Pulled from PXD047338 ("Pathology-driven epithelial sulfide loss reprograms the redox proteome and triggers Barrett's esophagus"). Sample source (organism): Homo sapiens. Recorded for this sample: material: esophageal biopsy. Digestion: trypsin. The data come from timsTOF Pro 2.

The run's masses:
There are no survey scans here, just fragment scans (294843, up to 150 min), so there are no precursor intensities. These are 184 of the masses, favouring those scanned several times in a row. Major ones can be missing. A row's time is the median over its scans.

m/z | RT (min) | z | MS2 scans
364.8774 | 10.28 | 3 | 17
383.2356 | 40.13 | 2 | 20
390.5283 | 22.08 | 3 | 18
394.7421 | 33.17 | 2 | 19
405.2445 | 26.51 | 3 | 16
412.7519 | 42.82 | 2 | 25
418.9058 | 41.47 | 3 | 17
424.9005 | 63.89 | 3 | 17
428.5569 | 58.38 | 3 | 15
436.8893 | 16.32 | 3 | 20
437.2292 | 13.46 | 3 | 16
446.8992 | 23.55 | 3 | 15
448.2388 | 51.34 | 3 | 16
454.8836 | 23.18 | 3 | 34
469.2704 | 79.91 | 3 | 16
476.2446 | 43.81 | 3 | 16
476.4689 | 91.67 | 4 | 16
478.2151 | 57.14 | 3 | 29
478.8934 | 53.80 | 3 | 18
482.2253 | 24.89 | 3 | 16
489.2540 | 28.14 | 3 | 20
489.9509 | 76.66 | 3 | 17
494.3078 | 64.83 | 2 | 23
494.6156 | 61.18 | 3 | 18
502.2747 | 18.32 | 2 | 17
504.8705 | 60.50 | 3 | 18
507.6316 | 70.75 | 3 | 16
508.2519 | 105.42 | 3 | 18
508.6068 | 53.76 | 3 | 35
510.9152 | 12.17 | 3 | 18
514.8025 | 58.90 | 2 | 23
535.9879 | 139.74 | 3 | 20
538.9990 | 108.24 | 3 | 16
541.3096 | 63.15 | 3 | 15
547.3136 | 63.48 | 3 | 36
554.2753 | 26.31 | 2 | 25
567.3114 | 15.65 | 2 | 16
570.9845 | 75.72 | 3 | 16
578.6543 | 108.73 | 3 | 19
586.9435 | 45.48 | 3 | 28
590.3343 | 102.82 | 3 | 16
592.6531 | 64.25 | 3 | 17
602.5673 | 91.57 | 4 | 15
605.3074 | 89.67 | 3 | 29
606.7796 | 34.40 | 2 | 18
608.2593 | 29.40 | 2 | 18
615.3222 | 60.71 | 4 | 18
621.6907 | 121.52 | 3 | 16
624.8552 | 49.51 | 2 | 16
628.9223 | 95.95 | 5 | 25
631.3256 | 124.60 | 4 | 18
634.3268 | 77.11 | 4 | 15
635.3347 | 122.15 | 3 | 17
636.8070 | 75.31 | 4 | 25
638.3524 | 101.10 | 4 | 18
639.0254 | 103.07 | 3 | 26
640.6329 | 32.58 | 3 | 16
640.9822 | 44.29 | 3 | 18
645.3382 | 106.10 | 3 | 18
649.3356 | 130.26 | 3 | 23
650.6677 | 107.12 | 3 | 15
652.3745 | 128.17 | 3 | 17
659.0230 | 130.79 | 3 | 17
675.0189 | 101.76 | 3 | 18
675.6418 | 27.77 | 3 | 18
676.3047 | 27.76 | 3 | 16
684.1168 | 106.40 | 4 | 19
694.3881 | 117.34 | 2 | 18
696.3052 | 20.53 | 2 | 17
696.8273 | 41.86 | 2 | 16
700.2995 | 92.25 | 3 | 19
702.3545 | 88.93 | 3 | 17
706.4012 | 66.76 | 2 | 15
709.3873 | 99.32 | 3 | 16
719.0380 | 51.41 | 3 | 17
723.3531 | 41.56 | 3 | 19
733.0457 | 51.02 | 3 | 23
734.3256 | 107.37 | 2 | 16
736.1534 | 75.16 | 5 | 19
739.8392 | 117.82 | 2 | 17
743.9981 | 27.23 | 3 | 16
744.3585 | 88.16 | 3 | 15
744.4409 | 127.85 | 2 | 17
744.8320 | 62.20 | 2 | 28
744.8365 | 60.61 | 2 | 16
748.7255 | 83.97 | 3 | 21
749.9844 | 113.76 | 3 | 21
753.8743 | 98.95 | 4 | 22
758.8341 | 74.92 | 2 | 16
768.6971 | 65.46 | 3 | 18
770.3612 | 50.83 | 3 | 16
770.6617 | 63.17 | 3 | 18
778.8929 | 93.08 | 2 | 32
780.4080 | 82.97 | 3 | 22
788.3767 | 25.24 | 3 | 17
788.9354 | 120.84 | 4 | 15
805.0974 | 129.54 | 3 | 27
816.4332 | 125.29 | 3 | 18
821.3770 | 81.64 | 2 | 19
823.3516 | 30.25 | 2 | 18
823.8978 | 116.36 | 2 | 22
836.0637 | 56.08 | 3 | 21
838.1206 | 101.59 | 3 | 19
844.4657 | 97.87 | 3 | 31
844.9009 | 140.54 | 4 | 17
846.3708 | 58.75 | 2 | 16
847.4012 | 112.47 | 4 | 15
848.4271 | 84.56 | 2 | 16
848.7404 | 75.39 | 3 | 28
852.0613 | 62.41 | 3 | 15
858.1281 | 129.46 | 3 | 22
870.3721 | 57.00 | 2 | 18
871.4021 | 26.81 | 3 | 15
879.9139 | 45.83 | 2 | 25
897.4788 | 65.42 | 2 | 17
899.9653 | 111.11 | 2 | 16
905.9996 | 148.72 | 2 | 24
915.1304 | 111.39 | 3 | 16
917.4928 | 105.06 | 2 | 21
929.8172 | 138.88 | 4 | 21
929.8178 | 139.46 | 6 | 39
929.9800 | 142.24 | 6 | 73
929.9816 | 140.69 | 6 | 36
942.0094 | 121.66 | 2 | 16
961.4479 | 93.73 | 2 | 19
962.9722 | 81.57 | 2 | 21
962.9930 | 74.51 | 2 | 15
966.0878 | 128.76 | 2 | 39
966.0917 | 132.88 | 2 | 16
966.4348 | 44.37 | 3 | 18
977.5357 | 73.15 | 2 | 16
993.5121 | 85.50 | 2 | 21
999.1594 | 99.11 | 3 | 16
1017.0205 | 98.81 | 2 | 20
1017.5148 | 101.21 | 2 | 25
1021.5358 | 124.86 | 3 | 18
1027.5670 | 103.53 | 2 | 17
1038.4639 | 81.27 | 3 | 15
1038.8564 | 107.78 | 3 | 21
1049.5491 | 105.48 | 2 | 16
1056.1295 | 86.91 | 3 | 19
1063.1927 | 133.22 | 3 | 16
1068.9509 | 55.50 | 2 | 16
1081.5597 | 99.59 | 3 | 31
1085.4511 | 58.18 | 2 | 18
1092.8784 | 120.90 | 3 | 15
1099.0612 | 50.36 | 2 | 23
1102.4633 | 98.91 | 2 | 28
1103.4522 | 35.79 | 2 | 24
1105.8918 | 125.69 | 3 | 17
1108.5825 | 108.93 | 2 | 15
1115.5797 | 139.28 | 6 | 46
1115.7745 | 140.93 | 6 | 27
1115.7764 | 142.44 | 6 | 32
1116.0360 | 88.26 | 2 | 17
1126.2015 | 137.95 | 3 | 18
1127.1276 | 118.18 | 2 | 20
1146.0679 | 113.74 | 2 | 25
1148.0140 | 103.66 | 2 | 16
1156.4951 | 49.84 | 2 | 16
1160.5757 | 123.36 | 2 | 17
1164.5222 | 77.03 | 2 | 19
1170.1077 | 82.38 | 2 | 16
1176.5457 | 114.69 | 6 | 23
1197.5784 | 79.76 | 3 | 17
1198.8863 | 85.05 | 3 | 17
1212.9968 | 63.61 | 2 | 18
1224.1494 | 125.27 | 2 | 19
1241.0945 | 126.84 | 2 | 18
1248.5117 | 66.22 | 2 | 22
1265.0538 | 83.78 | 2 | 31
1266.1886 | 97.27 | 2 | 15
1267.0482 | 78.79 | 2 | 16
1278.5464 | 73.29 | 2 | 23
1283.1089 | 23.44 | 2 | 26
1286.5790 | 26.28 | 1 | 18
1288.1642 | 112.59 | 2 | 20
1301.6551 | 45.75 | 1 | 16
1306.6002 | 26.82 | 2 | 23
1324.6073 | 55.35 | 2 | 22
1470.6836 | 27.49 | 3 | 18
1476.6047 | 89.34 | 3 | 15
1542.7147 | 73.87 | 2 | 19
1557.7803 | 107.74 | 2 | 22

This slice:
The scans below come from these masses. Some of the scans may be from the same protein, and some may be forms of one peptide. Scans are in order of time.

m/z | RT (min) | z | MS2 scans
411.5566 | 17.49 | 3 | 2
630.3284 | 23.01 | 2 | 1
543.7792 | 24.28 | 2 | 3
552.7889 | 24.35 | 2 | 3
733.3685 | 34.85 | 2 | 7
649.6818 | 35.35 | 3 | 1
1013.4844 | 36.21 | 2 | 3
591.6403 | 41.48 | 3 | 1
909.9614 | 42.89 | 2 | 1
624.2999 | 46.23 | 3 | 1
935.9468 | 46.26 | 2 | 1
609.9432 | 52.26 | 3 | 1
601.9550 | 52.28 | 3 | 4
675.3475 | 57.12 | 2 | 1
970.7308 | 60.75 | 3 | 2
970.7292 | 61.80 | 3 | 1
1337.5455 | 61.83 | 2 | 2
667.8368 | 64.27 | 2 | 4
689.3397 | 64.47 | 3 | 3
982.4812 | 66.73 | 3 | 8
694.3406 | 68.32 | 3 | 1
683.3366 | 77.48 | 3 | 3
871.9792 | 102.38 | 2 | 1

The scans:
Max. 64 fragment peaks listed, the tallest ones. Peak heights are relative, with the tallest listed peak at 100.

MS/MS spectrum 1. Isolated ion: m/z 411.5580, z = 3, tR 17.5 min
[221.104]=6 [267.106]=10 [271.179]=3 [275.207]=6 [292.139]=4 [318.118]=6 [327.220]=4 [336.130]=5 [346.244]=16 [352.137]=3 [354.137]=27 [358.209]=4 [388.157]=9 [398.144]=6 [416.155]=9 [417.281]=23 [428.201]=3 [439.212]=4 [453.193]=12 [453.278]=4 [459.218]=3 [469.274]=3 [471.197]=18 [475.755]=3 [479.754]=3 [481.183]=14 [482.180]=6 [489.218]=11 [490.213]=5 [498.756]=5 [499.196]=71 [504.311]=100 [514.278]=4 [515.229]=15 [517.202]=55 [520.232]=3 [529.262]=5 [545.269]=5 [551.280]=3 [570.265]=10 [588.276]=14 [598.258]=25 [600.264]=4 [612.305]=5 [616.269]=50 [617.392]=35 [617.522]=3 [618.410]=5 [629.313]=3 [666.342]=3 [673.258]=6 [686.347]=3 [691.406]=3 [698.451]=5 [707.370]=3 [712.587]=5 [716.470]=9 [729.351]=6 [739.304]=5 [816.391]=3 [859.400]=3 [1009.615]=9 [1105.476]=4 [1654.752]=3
Labelled peaks:
504.311,y5
499.196,b4-H2O
517.202,b4
616.269,b5
617.392,y6
354.137,b3
598.258,b5-H2O
417.281,y4
346.244,y3
588.276,a5
267.106,b2
716.470,y7
388.157,int(HSY)
275.207,y2
729.351,b6
336.130,b3-H2O
698.451,y7-H2O
358.209,int(SAAK)
816.391,b7
Assignment: EHSYVLSAAKK (prob. 99%)

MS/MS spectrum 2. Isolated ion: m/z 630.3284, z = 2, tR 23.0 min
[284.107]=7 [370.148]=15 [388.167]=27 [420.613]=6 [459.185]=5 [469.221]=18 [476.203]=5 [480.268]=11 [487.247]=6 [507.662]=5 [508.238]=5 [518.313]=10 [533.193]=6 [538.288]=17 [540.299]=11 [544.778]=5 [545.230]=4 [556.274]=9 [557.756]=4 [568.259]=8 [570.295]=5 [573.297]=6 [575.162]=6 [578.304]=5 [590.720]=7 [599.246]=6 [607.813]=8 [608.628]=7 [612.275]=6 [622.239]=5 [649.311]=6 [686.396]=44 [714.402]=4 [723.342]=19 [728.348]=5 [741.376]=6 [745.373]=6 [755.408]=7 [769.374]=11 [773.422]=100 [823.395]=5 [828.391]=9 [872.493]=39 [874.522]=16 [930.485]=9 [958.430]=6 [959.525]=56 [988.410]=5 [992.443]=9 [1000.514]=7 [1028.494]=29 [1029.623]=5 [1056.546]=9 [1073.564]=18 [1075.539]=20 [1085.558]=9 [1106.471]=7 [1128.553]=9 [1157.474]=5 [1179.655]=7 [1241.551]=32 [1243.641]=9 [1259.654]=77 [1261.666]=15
Labelled peaks:
773.422,y8
1259.654,parent
959.525,y10
686.396,y7
872.493,y9
388.167,b3
469.221,b4-H2O
1073.564,y11
370.148,b3-H2O
480.268,y10++
518.313,y5
1085.558,b11
1056.546,y11-NH3
284.107,b2-NH3
755.408,y8-H2O
Assignment: WNSVSPASAGKR (prob. 99%)

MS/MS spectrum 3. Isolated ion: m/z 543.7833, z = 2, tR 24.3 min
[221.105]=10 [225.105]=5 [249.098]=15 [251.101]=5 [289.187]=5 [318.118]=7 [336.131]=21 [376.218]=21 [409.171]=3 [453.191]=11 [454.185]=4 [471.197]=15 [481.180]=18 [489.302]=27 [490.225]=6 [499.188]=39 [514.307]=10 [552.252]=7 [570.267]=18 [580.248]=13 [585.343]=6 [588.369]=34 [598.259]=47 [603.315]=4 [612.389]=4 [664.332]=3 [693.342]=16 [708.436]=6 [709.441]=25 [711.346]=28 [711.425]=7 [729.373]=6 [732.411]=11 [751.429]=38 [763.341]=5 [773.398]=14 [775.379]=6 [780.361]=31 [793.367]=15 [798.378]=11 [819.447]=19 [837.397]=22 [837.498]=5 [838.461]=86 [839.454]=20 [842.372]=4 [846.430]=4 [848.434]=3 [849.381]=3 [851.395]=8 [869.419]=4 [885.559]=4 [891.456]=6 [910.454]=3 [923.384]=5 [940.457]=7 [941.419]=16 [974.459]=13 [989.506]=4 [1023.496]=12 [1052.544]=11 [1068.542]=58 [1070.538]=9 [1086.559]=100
Labelled peaks:
1086.559,parent
838.461,y8
598.259,b5
499.188,b4
751.429,y7
588.369,y6
780.361,b7-H2O
711.346,b6
489.302,y5
336.131,b3
376.218,y4
481.180,b4-H2O
570.267,a5
693.342,b6-H2O
471.197,a4
249.098,b2
580.248,b5-H2O
798.378,b7
221.105,a2
851.395,b8-H2O
940.457,b9
318.118,b3-H2O
289.187,y3
251.101,int(SY)
869.419,b8
Assignment: (-18.01)-EHSYVLSAAK (prob. 70%); or other (prob. 30%)

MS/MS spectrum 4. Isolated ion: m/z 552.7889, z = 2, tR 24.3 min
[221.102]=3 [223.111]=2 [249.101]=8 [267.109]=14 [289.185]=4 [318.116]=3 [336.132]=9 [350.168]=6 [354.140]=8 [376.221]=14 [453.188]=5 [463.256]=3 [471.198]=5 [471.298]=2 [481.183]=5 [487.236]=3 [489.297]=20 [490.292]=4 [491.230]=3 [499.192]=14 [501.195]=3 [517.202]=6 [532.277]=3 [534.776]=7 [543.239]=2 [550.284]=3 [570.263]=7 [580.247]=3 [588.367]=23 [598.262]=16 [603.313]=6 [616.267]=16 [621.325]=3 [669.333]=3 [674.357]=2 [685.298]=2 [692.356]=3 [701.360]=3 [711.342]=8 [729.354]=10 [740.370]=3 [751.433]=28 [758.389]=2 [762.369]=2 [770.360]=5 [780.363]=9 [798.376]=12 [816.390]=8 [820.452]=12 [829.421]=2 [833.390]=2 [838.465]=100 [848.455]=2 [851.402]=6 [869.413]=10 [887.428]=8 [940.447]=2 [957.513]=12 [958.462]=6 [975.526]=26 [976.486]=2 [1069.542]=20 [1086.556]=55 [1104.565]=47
Compared with scan 1, this peptide measures about 128.09 Da lighter. The peaks in common include that scan's b2, b3, b4, b5, b6 and b7. Moved by the same mass: scan 1's y4 to 289.185 (y3 here), y5 to 376.221 (y4 here), y6 to 489.297 (y5 here), y7 to 588.367 (y6 here).
Labelled peaks:
838.465,y8
1104.565,parent
751.433,y7
975.526,y9
588.367,y6
489.297,y5
616.267,b5
598.262,b5-H2O
499.192,b4-H2O
376.221,y4
267.109,b2
798.376,b7-H2O
820.452,y8-H2O
957.513,y9-H2O
869.413,b8-H2O
729.354,b6
336.132,b3-H2O
816.390,b7
711.342,b6-H2O
249.101,b2-H2O
354.140,b3
887.428,b8
517.202,b4
958.462,b9
350.168,int(SYV)
289.185,y3
463.256,int(SYVL)
701.360,a6
940.447,b9-H2O
471.298,y5-H2O
Assignment: EHSYVLSAAK (prob. 99%)

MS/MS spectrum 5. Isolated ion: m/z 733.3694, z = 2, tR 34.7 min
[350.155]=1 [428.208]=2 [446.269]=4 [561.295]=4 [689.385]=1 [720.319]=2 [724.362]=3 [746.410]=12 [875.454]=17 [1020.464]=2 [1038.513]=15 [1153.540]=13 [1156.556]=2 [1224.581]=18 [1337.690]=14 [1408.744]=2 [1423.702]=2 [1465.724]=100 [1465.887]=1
Labelled peaks:
1465.724,parent
1224.581,y11
875.454,y8
1038.513,y9
1153.540,y10
746.410,y7
446.269,y4
561.295,y5
724.362,parent-H2O++
720.319,b7
428.208,b5
1020.464,b10
689.385,y6
Assignment: GALADYEGKDVATR (prob. 99%)

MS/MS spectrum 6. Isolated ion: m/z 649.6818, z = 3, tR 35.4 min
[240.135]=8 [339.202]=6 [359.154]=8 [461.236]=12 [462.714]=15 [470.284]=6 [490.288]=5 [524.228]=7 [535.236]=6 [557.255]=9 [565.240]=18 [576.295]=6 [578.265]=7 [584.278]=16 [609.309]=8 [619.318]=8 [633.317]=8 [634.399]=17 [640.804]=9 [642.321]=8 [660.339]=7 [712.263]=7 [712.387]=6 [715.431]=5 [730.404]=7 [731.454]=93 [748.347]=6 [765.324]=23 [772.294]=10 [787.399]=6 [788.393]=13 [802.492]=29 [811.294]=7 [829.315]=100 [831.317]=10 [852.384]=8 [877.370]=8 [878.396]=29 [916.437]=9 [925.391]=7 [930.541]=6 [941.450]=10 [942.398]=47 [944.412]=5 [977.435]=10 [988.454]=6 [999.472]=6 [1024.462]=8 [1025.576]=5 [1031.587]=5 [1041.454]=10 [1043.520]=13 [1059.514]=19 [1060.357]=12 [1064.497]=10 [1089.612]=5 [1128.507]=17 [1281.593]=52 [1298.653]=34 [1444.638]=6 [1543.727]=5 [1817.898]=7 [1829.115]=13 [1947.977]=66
Labelled peaks:
731.454,y6
802.492,y7
634.399,y5
1128.507,b11-NH3
461.236,b5
916.437,b9
557.255,int(PTQET)
642.321,b7-NH3
359.154,int(TQE)
930.541,y8
787.399,b8
999.472,b10-H2O
1031.587,y9
Assignment: KSTGSPTQETQAPFIAKR (prob. 90%)

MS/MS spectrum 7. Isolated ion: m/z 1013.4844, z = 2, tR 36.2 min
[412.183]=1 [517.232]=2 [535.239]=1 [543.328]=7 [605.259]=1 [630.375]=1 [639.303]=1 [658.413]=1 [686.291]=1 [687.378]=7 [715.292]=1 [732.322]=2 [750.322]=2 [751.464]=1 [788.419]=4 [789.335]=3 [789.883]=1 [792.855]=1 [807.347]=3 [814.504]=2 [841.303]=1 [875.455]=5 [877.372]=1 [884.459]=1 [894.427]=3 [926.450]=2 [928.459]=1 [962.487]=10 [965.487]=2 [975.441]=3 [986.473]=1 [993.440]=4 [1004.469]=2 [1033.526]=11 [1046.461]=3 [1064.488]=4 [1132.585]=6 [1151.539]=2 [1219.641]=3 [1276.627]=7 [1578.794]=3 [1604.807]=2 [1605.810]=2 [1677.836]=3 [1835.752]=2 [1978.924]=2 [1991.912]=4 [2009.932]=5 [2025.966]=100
Labelled peaks:
2025.966,parent
1033.526,y11
962.487,y10
687.378,y7
1276.627,y14
543.328,y5
1132.585,y12
875.455,y9
788.419,y8
993.440,b11
1064.488,b12
975.441,b11-H2O
807.347,b9
789.335,b9-H2O
1219.641,y13
1578.794,y17
1046.461,b12-H2O
1677.836,y18
750.322,b8
1004.469,parent-H2O++
732.322,b8-H2O
926.450,y20++
1151.539,b13
517.232,b6-H2O
535.239,b6
789.883,y17++
Assignment: SSSSVSSQGSVASSTGSPASIR (prob. 99%)

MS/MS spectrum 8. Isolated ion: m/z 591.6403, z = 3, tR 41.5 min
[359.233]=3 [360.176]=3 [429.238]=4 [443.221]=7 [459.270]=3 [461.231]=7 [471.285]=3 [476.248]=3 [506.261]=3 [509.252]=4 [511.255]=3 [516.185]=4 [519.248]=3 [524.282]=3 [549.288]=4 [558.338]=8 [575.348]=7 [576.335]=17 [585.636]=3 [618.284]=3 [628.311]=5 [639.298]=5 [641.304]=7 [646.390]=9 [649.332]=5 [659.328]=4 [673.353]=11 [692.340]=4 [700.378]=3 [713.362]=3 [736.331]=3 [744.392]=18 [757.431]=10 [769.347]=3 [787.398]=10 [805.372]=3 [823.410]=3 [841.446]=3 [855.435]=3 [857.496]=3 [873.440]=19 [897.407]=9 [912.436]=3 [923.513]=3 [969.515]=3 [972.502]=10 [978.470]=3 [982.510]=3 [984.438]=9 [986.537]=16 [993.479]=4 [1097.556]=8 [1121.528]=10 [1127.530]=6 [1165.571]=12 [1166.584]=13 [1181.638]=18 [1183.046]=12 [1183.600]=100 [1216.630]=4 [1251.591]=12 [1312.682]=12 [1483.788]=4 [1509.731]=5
Labelled peaks:
986.537,y9
1312.682,y12
757.431,y7-NH3
787.398,b8
646.390,y6
1097.556,y10-NH3
558.338,y5-NH3
575.348,y5
443.221,b5-H2O
461.231,b5
1127.530,b11
639.298,b13-H2O++
659.328,b7
549.288,y10-NH3++
700.378,y13++
969.515,y9-NH3
857.496,y8
585.636,parent-H2O+++
Assignment: KSTGSPTQET(-18.01)QAPFIAK (prob. 35%); or other (prob. 65%)

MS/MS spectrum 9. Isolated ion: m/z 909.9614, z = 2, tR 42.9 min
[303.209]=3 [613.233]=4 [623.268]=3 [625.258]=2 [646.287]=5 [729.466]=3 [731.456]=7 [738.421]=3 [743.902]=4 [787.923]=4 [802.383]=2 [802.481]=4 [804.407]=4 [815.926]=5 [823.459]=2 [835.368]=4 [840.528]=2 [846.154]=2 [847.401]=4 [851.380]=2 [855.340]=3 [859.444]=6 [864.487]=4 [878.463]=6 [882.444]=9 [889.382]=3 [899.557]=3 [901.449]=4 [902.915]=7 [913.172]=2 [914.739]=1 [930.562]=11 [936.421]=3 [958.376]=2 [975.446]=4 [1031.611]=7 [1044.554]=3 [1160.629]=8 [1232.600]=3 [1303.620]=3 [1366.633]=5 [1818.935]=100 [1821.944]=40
Compared with scan 6, this peptide measures about 128.12 Da lighter. The peaks in common include that scan's y6, y7 and y8.
Labelled peaks:
1818.935,parent
930.562,y8
1160.629,y10
1031.611,y9
731.456,y6
815.926,y15++
901.449,parent-NH3++
802.481,y7
743.902,y13++
303.209,y2
889.382,b9
Assignment: STGSPTQETQAPFIAKR (prob. 98%)

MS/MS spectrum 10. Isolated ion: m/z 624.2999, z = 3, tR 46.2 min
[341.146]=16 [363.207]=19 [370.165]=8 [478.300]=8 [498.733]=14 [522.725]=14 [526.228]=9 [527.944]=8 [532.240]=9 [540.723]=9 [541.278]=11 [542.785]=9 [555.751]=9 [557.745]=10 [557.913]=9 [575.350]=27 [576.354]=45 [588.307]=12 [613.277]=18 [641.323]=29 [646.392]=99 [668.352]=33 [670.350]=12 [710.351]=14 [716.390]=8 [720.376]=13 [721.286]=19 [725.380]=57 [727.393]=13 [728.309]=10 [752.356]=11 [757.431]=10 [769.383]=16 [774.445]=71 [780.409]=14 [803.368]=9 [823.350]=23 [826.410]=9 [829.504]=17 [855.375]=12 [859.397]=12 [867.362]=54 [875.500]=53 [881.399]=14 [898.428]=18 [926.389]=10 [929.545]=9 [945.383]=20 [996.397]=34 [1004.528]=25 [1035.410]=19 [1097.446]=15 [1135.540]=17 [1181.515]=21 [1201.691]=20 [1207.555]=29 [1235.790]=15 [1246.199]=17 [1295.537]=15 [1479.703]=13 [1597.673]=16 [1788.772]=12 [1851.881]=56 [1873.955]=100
Labelled peaks:
646.392,y6
774.445,y7
867.362,b8
875.500,y8
996.397,b9
641.323,b7-H3PO4
575.350,y5
1004.528,y9
721.286,b7-H2O
898.428,b9-H3PO4
769.383,b8-H3PO4
1097.446,b10
1479.703,y13-H2O
757.431,y7-NH3
540.723,b10-NH3++
478.300,y4
Assignment: KSTGS(+79.97)PTQETQAPFIAK (prob. 65%); or KS(+79.97)TGSPTQETQAPFIAK (prob. 10%); or KST(+79.97)GSPTQETQAPFIAK (prob. 5%); or other (prob. 20%)
The doubt is over which residue is modified.

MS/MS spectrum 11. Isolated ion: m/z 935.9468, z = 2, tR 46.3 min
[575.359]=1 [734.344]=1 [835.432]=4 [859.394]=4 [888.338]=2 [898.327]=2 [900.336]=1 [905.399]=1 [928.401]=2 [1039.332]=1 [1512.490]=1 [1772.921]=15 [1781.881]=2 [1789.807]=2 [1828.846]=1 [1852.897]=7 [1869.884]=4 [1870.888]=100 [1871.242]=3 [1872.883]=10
Labelled peaks:
1870.888,parent
575.359,y5
Assignment: KSTGS(+79.97)PTQETQAPFIAK (prob. 35%); or KSTGSPTQET(+79.97)QAPFIAK (prob. 10%); or KS(+79.97)TGSPTQETQAPFIAK (prob. 5%); or KSTGSPT(+79.97)QETQAPFIAK (prob. 5%); or other (prob. 45%)
The doubt is over which residue is modified.

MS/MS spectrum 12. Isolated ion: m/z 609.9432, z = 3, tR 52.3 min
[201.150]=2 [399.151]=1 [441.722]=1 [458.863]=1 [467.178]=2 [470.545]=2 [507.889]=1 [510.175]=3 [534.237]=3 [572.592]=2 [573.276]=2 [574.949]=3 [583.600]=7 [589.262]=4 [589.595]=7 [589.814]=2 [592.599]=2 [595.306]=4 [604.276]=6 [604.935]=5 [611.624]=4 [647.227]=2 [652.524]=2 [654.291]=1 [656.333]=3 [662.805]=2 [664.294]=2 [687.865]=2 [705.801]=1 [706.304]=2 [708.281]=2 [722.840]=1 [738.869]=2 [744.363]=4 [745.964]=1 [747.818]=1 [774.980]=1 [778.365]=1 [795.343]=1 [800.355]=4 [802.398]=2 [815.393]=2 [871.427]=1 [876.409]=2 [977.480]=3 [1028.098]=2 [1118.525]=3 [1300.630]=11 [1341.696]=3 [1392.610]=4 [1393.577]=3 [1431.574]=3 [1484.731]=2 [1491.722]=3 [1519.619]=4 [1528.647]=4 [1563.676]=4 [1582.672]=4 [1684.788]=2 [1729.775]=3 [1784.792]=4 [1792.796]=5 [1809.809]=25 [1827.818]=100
Labelled peaks:
1827.818,parent
1300.630,y12-H2O
604.276,parent-NH3+++
1582.672,b15
744.363,y7
800.355,y15++
1528.647,y14
595.306,y11++
510.175,b5
815.393,y8
747.818,b14-NH3++
Assignment: DLAGEEAFRAPNTDAAR and an aluminium ion in place of three protons (+23.958 Da), position not fixed by the fragments (prob. 40%); or other (prob. 60%)

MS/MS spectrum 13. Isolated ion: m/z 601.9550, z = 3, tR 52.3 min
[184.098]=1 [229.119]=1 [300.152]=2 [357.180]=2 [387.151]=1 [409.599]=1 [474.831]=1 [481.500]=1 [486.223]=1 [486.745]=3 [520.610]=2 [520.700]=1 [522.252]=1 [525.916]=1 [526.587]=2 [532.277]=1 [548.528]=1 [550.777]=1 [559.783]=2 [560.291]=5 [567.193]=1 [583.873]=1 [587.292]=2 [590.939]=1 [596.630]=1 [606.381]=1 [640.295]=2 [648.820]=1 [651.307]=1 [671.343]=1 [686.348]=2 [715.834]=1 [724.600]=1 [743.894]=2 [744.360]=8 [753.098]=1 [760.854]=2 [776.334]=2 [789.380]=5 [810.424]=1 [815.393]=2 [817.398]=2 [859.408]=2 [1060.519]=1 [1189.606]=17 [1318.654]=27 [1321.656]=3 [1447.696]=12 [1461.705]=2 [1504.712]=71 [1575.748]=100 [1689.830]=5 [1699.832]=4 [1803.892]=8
Labelled peaks:
1575.748,y15
1504.712,y14
1318.654,y12
1189.606,y11
1447.696,y13
744.360,y7
357.180,b4
815.393,y8
559.783,y10++
300.152,b3
486.223,b5
522.252,b10-NH3++
651.307,y12-NH3++
229.119,b2
1060.519,b10
715.834,y13-NH3++
387.151,int(AGEE)
550.777,y10-H2O++
Assignment: DLAGEEAFRAPNTDAAR (prob. 99%)

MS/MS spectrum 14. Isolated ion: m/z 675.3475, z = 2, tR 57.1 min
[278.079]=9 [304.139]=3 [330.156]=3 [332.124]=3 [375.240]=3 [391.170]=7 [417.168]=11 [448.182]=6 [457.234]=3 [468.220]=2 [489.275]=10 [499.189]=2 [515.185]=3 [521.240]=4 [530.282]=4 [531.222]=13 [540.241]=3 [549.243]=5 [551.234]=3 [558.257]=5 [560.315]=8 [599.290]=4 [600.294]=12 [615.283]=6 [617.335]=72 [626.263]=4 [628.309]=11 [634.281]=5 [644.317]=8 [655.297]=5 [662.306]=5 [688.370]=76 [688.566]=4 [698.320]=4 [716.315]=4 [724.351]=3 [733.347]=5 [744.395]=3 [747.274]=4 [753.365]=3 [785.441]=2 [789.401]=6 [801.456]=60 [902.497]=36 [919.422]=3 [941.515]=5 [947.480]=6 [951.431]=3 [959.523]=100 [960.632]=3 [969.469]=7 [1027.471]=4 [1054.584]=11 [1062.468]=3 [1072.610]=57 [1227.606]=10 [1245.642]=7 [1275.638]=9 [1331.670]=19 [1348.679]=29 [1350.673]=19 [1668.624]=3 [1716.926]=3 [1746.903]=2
Labelled peaks:
959.523,y10
688.370,y7
617.335,y6
801.456,y8
1072.610,y11
902.497,y9
531.222,b5-H2O
1054.584,y11-H2O
489.275,y4
278.079,b2
560.315,y5
644.317,b6-H2O
391.170,b3
448.182,b4
941.515,y10-H2O
549.243,b5
662.306,b6
733.347,b7
521.240,a5
716.315,b7-NH3
375.240,y3
1062.468,b11
Assignment: NM(+31.99)LGTLAGANSLR (prob. 85%); or other (prob. 15%)

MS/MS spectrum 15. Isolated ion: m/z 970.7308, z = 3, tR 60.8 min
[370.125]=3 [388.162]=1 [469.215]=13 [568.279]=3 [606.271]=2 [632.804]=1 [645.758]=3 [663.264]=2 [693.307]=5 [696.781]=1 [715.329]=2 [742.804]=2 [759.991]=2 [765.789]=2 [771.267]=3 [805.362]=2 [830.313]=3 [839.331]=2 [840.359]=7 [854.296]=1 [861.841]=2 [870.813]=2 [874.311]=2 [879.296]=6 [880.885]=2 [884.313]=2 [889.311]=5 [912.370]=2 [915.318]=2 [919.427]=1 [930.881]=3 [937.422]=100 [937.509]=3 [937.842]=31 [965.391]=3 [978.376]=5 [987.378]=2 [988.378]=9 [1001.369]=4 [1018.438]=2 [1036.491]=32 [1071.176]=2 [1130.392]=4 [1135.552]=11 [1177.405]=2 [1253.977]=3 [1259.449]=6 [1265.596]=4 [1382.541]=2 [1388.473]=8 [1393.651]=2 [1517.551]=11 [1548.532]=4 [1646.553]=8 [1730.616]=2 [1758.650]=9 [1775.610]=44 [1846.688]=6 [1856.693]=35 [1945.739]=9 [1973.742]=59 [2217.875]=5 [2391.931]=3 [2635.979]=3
Labelled peaks:
937.422,y8
1973.742,b17
1775.610,b15
1856.693,b16-H2O
1036.491,y9
937.842,b16++
469.215,y8++
1517.551,b13
1135.552,y10
1945.739,a17
1388.473,b12
1646.553,b14
840.359,y7
1259.449,b11
879.296,b15-H2O++
978.376,b17-H2O++
693.307,y6
2217.875,b19
1130.392,b10
1001.369,b9
1253.977,b22++
771.267,b7
645.758,b12-H3PO4++
2635.979,b23
568.279,y10++
2391.931,b21
1382.541,b24++
839.331,b15-H3PO4++
606.271,y5
987.378,b17++
1393.651,y12
663.264,int(PFSSDE)
632.804,y11++
919.427,y8-H2O
854.296,b8-H2O
Assignment: RSSTS(+79.97)GDTEEEEEEEVVPFSSDEQK (prob. 30%); or RSS(+79.97)TSGDTEEEEEEEVVPFSSDEQK (prob. 30%); or RS(+79.97)STSGDTEEEEEEEVVPFSSDEQK (prob. 25%); or RSST(+79.97)SGDTEEEEEEEVVPFSSDEQK (prob. 15%)
The doubt is over which residue is modified.

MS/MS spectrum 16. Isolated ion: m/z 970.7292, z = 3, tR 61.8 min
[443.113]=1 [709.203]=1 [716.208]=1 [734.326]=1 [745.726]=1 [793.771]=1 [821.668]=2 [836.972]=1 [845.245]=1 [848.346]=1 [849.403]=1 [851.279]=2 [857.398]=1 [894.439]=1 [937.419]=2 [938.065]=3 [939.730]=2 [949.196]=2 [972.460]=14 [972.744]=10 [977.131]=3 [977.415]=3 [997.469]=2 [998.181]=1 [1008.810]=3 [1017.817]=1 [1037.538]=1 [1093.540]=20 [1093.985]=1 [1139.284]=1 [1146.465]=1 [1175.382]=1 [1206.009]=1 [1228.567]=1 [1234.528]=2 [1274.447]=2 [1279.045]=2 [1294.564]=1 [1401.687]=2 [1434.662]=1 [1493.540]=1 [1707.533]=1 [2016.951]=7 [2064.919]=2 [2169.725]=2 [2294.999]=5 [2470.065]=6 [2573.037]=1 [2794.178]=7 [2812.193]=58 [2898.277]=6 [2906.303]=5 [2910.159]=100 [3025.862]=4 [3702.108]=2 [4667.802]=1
Labelled peaks:
2910.159,parent
1093.540,y9
938.065,parent-H3PO4+++
1234.528,y21++
1206.009,y20++
845.245,b8
443.113,b4
849.403,y7
716.208,b7
Assignment: S(+79.97)STSGDTEEEEEEEVVPFSSDEQKR (prob. 45%); or SS(+79.97)TSGDTEEEEEEEVVPFSSDEQKR (prob. 25%); or SSTS(+79.97)GDTEEEEEEEVVPFSSDEQKR (prob. 10%); or SST(+79.97)SGDTEEEEEEEVVPFSSDEQKR (prob. 5%); or other (prob. 15%)
The doubt is over which residue is modified.

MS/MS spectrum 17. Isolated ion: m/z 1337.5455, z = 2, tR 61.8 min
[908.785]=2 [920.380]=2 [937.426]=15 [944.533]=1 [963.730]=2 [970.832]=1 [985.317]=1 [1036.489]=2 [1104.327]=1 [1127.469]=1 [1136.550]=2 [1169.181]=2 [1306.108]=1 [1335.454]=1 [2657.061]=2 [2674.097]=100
Labelled peaks:
2674.097,parent
937.426,y8
1036.489,y9
Assignment: SSTSGDTEEEEEEEVVPFSSDEQK (prob. 60%); or other (prob. 40%)

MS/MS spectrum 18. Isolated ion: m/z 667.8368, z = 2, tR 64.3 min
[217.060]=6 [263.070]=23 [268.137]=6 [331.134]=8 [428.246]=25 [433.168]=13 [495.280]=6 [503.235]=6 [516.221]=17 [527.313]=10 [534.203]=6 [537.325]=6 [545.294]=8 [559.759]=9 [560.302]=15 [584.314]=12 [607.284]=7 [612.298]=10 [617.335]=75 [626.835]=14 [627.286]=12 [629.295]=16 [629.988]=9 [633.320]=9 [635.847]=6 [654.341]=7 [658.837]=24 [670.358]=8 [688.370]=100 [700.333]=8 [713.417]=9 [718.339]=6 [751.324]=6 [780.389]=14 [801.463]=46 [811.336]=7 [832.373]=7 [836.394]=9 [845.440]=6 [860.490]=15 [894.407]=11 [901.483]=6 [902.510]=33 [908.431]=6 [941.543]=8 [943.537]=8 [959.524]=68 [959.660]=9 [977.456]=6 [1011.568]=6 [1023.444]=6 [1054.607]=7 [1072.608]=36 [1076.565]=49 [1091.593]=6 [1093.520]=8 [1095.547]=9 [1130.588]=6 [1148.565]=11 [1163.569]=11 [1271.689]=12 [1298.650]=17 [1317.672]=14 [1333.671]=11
Against scan 14, this peptide measures about 15.02 Da lighter. Recurring here: scan 14's y6, y7, y8, y9, y10 and y11. Shifted by that mass: scan 14's b4 to 433.168, b7 to 718.339.
Labelled peaks:
688.370,y7
617.335,y6
959.524,y10
801.463,y8
1072.608,y11
902.510,y9
658.837,parent-H2O++
263.070,b2
516.221,b5-H2O
629.295,b6-H2O
433.168,b4
700.333,b7-H2O
670.358,y7-H2O
654.341,b7-CH4SO
1054.607,y11-H2O
718.339,b7
Assignment: N(+0.98)M(+15.99)LGTLAGANSLR (prob. 99%)

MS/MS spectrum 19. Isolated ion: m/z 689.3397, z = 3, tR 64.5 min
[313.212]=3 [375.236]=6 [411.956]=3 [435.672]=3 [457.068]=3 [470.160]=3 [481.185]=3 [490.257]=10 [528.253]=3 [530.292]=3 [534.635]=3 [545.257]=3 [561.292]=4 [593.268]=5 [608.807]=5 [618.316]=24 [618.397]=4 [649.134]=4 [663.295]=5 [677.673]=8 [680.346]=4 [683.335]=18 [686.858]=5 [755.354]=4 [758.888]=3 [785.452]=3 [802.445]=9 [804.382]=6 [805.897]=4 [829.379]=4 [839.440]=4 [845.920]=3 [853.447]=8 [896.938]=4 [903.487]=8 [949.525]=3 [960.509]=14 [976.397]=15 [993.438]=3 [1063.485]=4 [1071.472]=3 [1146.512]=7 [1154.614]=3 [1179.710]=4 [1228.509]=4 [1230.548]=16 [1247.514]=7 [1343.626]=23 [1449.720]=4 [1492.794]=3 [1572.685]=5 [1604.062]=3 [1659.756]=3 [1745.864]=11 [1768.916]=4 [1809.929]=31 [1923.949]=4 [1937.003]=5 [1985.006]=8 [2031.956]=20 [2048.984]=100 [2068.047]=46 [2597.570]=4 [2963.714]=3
Labelled peaks:
618.316,y6
683.335,parent-H2O+++
976.397,b8-NH3
960.509,y10
490.257,y4
802.445,y8
903.487,y9
1146.512,b10-NH3
375.236,y3
561.292,y5
896.938,y17-NH3++
993.438,b8
Assignment: QQGFDRNM(+15.99)LGTLAGAN(+0.98)SLR (prob. 90%)

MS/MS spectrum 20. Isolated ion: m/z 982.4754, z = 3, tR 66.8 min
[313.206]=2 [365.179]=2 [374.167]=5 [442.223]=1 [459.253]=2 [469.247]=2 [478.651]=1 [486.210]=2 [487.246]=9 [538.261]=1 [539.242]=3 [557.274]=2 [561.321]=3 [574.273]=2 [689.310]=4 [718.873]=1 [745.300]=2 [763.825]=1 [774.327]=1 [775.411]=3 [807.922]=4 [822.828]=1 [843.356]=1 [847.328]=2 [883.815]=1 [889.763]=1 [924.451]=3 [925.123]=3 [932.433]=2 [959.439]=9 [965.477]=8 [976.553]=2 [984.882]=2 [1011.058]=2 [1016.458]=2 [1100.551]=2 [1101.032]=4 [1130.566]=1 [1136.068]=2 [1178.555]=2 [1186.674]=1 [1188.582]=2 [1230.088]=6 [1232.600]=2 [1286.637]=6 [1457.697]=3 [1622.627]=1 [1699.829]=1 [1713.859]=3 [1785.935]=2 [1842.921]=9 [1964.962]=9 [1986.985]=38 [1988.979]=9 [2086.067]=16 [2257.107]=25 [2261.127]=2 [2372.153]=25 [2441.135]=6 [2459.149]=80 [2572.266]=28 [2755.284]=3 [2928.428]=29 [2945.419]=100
Labelled peaks:
2945.419,parent
2459.149,y26
1986.985,y21
2572.266,y27
2257.107,y24
2372.153,y25
2086.067,y22
959.439,b10
1842.921,y19
487.246,b5
965.477,y20++
2441.135,y26-H2O
1286.637,y27++
1230.088,y26++
374.167,b4
689.310,b7
924.451,y29+++
574.273,b6
469.247,b5-H2O
459.253,a5
1100.551,y23++
1785.935,y18
1016.458,b11
843.356,b9-NH3
Assignment: SSAQLSDGNVGSGATGSRPEGLAAVDIGSER (prob. 90%)

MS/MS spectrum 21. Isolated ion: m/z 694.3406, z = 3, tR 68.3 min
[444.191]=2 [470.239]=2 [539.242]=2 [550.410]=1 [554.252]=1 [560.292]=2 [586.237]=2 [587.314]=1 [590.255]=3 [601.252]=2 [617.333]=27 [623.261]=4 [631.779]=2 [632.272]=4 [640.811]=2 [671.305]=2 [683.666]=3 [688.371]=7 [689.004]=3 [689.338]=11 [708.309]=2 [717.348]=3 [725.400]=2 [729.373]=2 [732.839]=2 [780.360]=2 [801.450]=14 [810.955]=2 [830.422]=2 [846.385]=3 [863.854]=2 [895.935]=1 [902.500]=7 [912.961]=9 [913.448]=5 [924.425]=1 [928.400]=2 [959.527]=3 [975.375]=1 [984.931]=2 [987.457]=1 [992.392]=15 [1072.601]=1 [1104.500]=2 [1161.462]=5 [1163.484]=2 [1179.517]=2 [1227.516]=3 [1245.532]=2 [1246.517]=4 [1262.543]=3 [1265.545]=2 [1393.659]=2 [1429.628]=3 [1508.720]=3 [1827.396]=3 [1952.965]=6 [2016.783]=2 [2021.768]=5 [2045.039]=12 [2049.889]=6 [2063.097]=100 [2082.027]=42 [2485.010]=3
Compared with scan 14, this peptide measures about 731.32 Da heavier. The peaks in common include that scan's y6, y7, y8, y9, y10 and y11. Shifted by that mass: scan 14's b4 to 1179.517 (b10 here).
Labelled peaks:
617.333,y6
992.392,b8-NH3
801.450,y8
912.961,y17++
902.500,y9
688.371,y7
1952.965,y18
632.272,b11-NH3++
1262.543,b11-H2O
959.527,y10
590.255,b10++
846.385,b7
1104.500,b9-H2O
631.779,b11-H2O++
1179.517,b10
444.191,b4-NH3
732.839,b13++
1393.659,b12
1072.601,y11
Assignment: QQGFDRNM(+31.99)LGTLAGANSLR (prob. 90%)

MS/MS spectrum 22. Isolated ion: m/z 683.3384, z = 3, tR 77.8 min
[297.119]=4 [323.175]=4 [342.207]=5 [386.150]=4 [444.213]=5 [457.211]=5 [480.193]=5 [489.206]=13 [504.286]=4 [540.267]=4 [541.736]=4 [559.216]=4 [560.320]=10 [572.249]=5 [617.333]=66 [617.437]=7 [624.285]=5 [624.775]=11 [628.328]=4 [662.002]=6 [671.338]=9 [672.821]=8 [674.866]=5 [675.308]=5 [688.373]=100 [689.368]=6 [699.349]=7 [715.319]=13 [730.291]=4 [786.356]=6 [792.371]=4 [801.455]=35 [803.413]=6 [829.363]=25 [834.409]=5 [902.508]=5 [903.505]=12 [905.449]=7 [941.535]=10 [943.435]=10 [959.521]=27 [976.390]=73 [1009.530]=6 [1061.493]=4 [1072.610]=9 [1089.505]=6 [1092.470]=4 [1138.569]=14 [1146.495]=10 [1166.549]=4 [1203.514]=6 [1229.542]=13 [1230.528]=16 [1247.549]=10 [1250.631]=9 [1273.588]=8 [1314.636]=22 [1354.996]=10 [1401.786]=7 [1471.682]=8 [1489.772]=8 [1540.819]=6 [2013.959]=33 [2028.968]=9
Against scan 21, the neutral mass is about 33.01 Da lighter. Shared peaks include that scan's y6, y7, y8, y9, y10 and y11. Shifted by that mass: scan 21's b10 to 1146.495.
Labelled peaks:
688.373,y7
976.390,b8
617.333,y6
801.455,y8
959.521,y10
829.363,b7
1230.528,b11-NH3
1229.542,b11-H2O
715.319,b6
941.535,y10-H2O
1146.495,b10
1247.549,b11
560.320,y5
671.338,y7-NH3
1072.610,y11
1489.772,y14
1471.682,b14-NH3
1540.819,y15-CH4SO
662.002,parent-CH4SO+++
480.193,b8-NH3++
624.285,b11++
902.508,y9
297.119,b3
559.216,b5
Assignment: (-17.03)-QQGFDRNM(+15.99)LGTLAGANSLR (prob. 99%)

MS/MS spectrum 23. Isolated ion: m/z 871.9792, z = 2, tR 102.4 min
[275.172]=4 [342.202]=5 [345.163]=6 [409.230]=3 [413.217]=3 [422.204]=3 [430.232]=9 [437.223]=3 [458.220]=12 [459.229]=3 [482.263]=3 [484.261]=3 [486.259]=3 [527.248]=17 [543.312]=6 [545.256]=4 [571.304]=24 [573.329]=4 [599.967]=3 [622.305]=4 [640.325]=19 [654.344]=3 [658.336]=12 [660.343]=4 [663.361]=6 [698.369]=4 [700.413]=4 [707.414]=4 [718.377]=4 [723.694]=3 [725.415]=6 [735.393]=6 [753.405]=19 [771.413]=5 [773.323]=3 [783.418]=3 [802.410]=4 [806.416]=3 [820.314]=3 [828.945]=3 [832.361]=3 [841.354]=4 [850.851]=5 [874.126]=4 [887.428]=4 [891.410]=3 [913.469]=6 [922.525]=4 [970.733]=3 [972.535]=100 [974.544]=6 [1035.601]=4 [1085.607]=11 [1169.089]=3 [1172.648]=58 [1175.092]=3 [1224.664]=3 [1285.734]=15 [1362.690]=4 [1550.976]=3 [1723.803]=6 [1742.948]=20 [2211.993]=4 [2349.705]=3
Labelled peaks:
972.535,y9
1172.648,y11
571.304,b6
1742.948,parent
753.405,b8-H2O
640.325,b7-H2O
1285.734,y12
458.220,b5
658.336,b7
1085.607,y10
543.312,y10++
342.202,int(DLI)
771.413,b8
275.172,y2
Assignment: SAADLISLPTTVEGLQK (prob. 90%)

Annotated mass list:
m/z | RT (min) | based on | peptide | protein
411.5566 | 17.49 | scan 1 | EHSYVLSAAKK | ZNF185
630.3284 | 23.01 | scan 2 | WNSVSPASAGKR | MTDH
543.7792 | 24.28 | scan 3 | (-18.01)-EHSYVLSAAK (uncertain) | ZNF185, if the peptide is right
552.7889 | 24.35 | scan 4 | EHSYVLSAAK | ZNF185
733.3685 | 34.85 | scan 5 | GALADYEGKDVATR | ZNF185
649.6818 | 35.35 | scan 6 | KSTGSPTQETQAPFIAKR | a variant or close relative of ZNF185
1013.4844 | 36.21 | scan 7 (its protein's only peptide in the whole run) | SSSSVSSQGSVASSTGSPASIR | FAM83D (rests on one peptide)
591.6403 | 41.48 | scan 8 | KSTGSPTQET(-18.01)QAPFIAK (only a guess) | a variant or close relative of ZNF185, if the peptide is right
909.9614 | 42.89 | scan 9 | STGSPTQETQAPFIAKR | a variant or close relative of ZNF185
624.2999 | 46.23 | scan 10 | KSTGS(+79.97)PTQETQAPFIAK (site uncertain) | a variant or close relative of ZNF185
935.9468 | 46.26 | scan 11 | KSTGS(+79.97)PTQETQAPFIAK (only a guess) | a variant or close relative of ZNF185, if the peptide is right
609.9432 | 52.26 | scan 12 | DLAGEEAFRAPNTDAAR with an aluminium ion in place of three protons (+23.958 Da); the site is not settled (only a guess) | ZNF185, if the peptide is right
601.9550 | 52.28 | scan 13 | DLAGEEAFRAPNTDAAR | ZNF185
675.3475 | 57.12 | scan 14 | NM(+31.99)LGTLAGANSLR | PKP1
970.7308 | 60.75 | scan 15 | RSSTS(+79.97)GDTEEEEEEEVVPFSSDEQK (site uncertain) | ZNF185
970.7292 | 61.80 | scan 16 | S(+79.97)STSGDTEEEEEEEVVPFSSDEQKR (site uncertain) | ZNF185
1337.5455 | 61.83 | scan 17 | SSTSGDTEEEEEEEVVPFSSDEQK (uncertain) | ZNF185, if the peptide is right
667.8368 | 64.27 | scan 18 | N(+0.98)M(+15.99)LGTLAGANSLR | PKP1
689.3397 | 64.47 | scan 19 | QQGFDRNM(+15.99)LGTLAGAN(+0.98)SLR | PKP1
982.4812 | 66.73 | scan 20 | SSAQLSDGNVGSGATGSRPEGLAAVDIGSER | ZNF185
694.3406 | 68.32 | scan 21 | QQGFDRNM(+31.99)LGTLAGANSLR | PKP1
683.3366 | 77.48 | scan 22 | (-17.03)-QQGFDRNM(+15.99)LGTLAGANSLR | PKP1
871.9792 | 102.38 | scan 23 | SAADLISLPTTVEGLQK | EFCAB14

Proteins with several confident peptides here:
- Scans 1, 4, 5, 6, 9, 10, 13, 15, 16 and 20: 10 peptides of Zinc finger protein 185 (ZNF185, O15231) or of its close relatives. Scans 3, 8, 11, 12 and 17 may belong here too.
- Scans 14, 18, 19, 21 and 22: 2 peptides of Plakophilin-1 (PKP1, Q13835). These scans cover residues 723-741 of its 747 residues.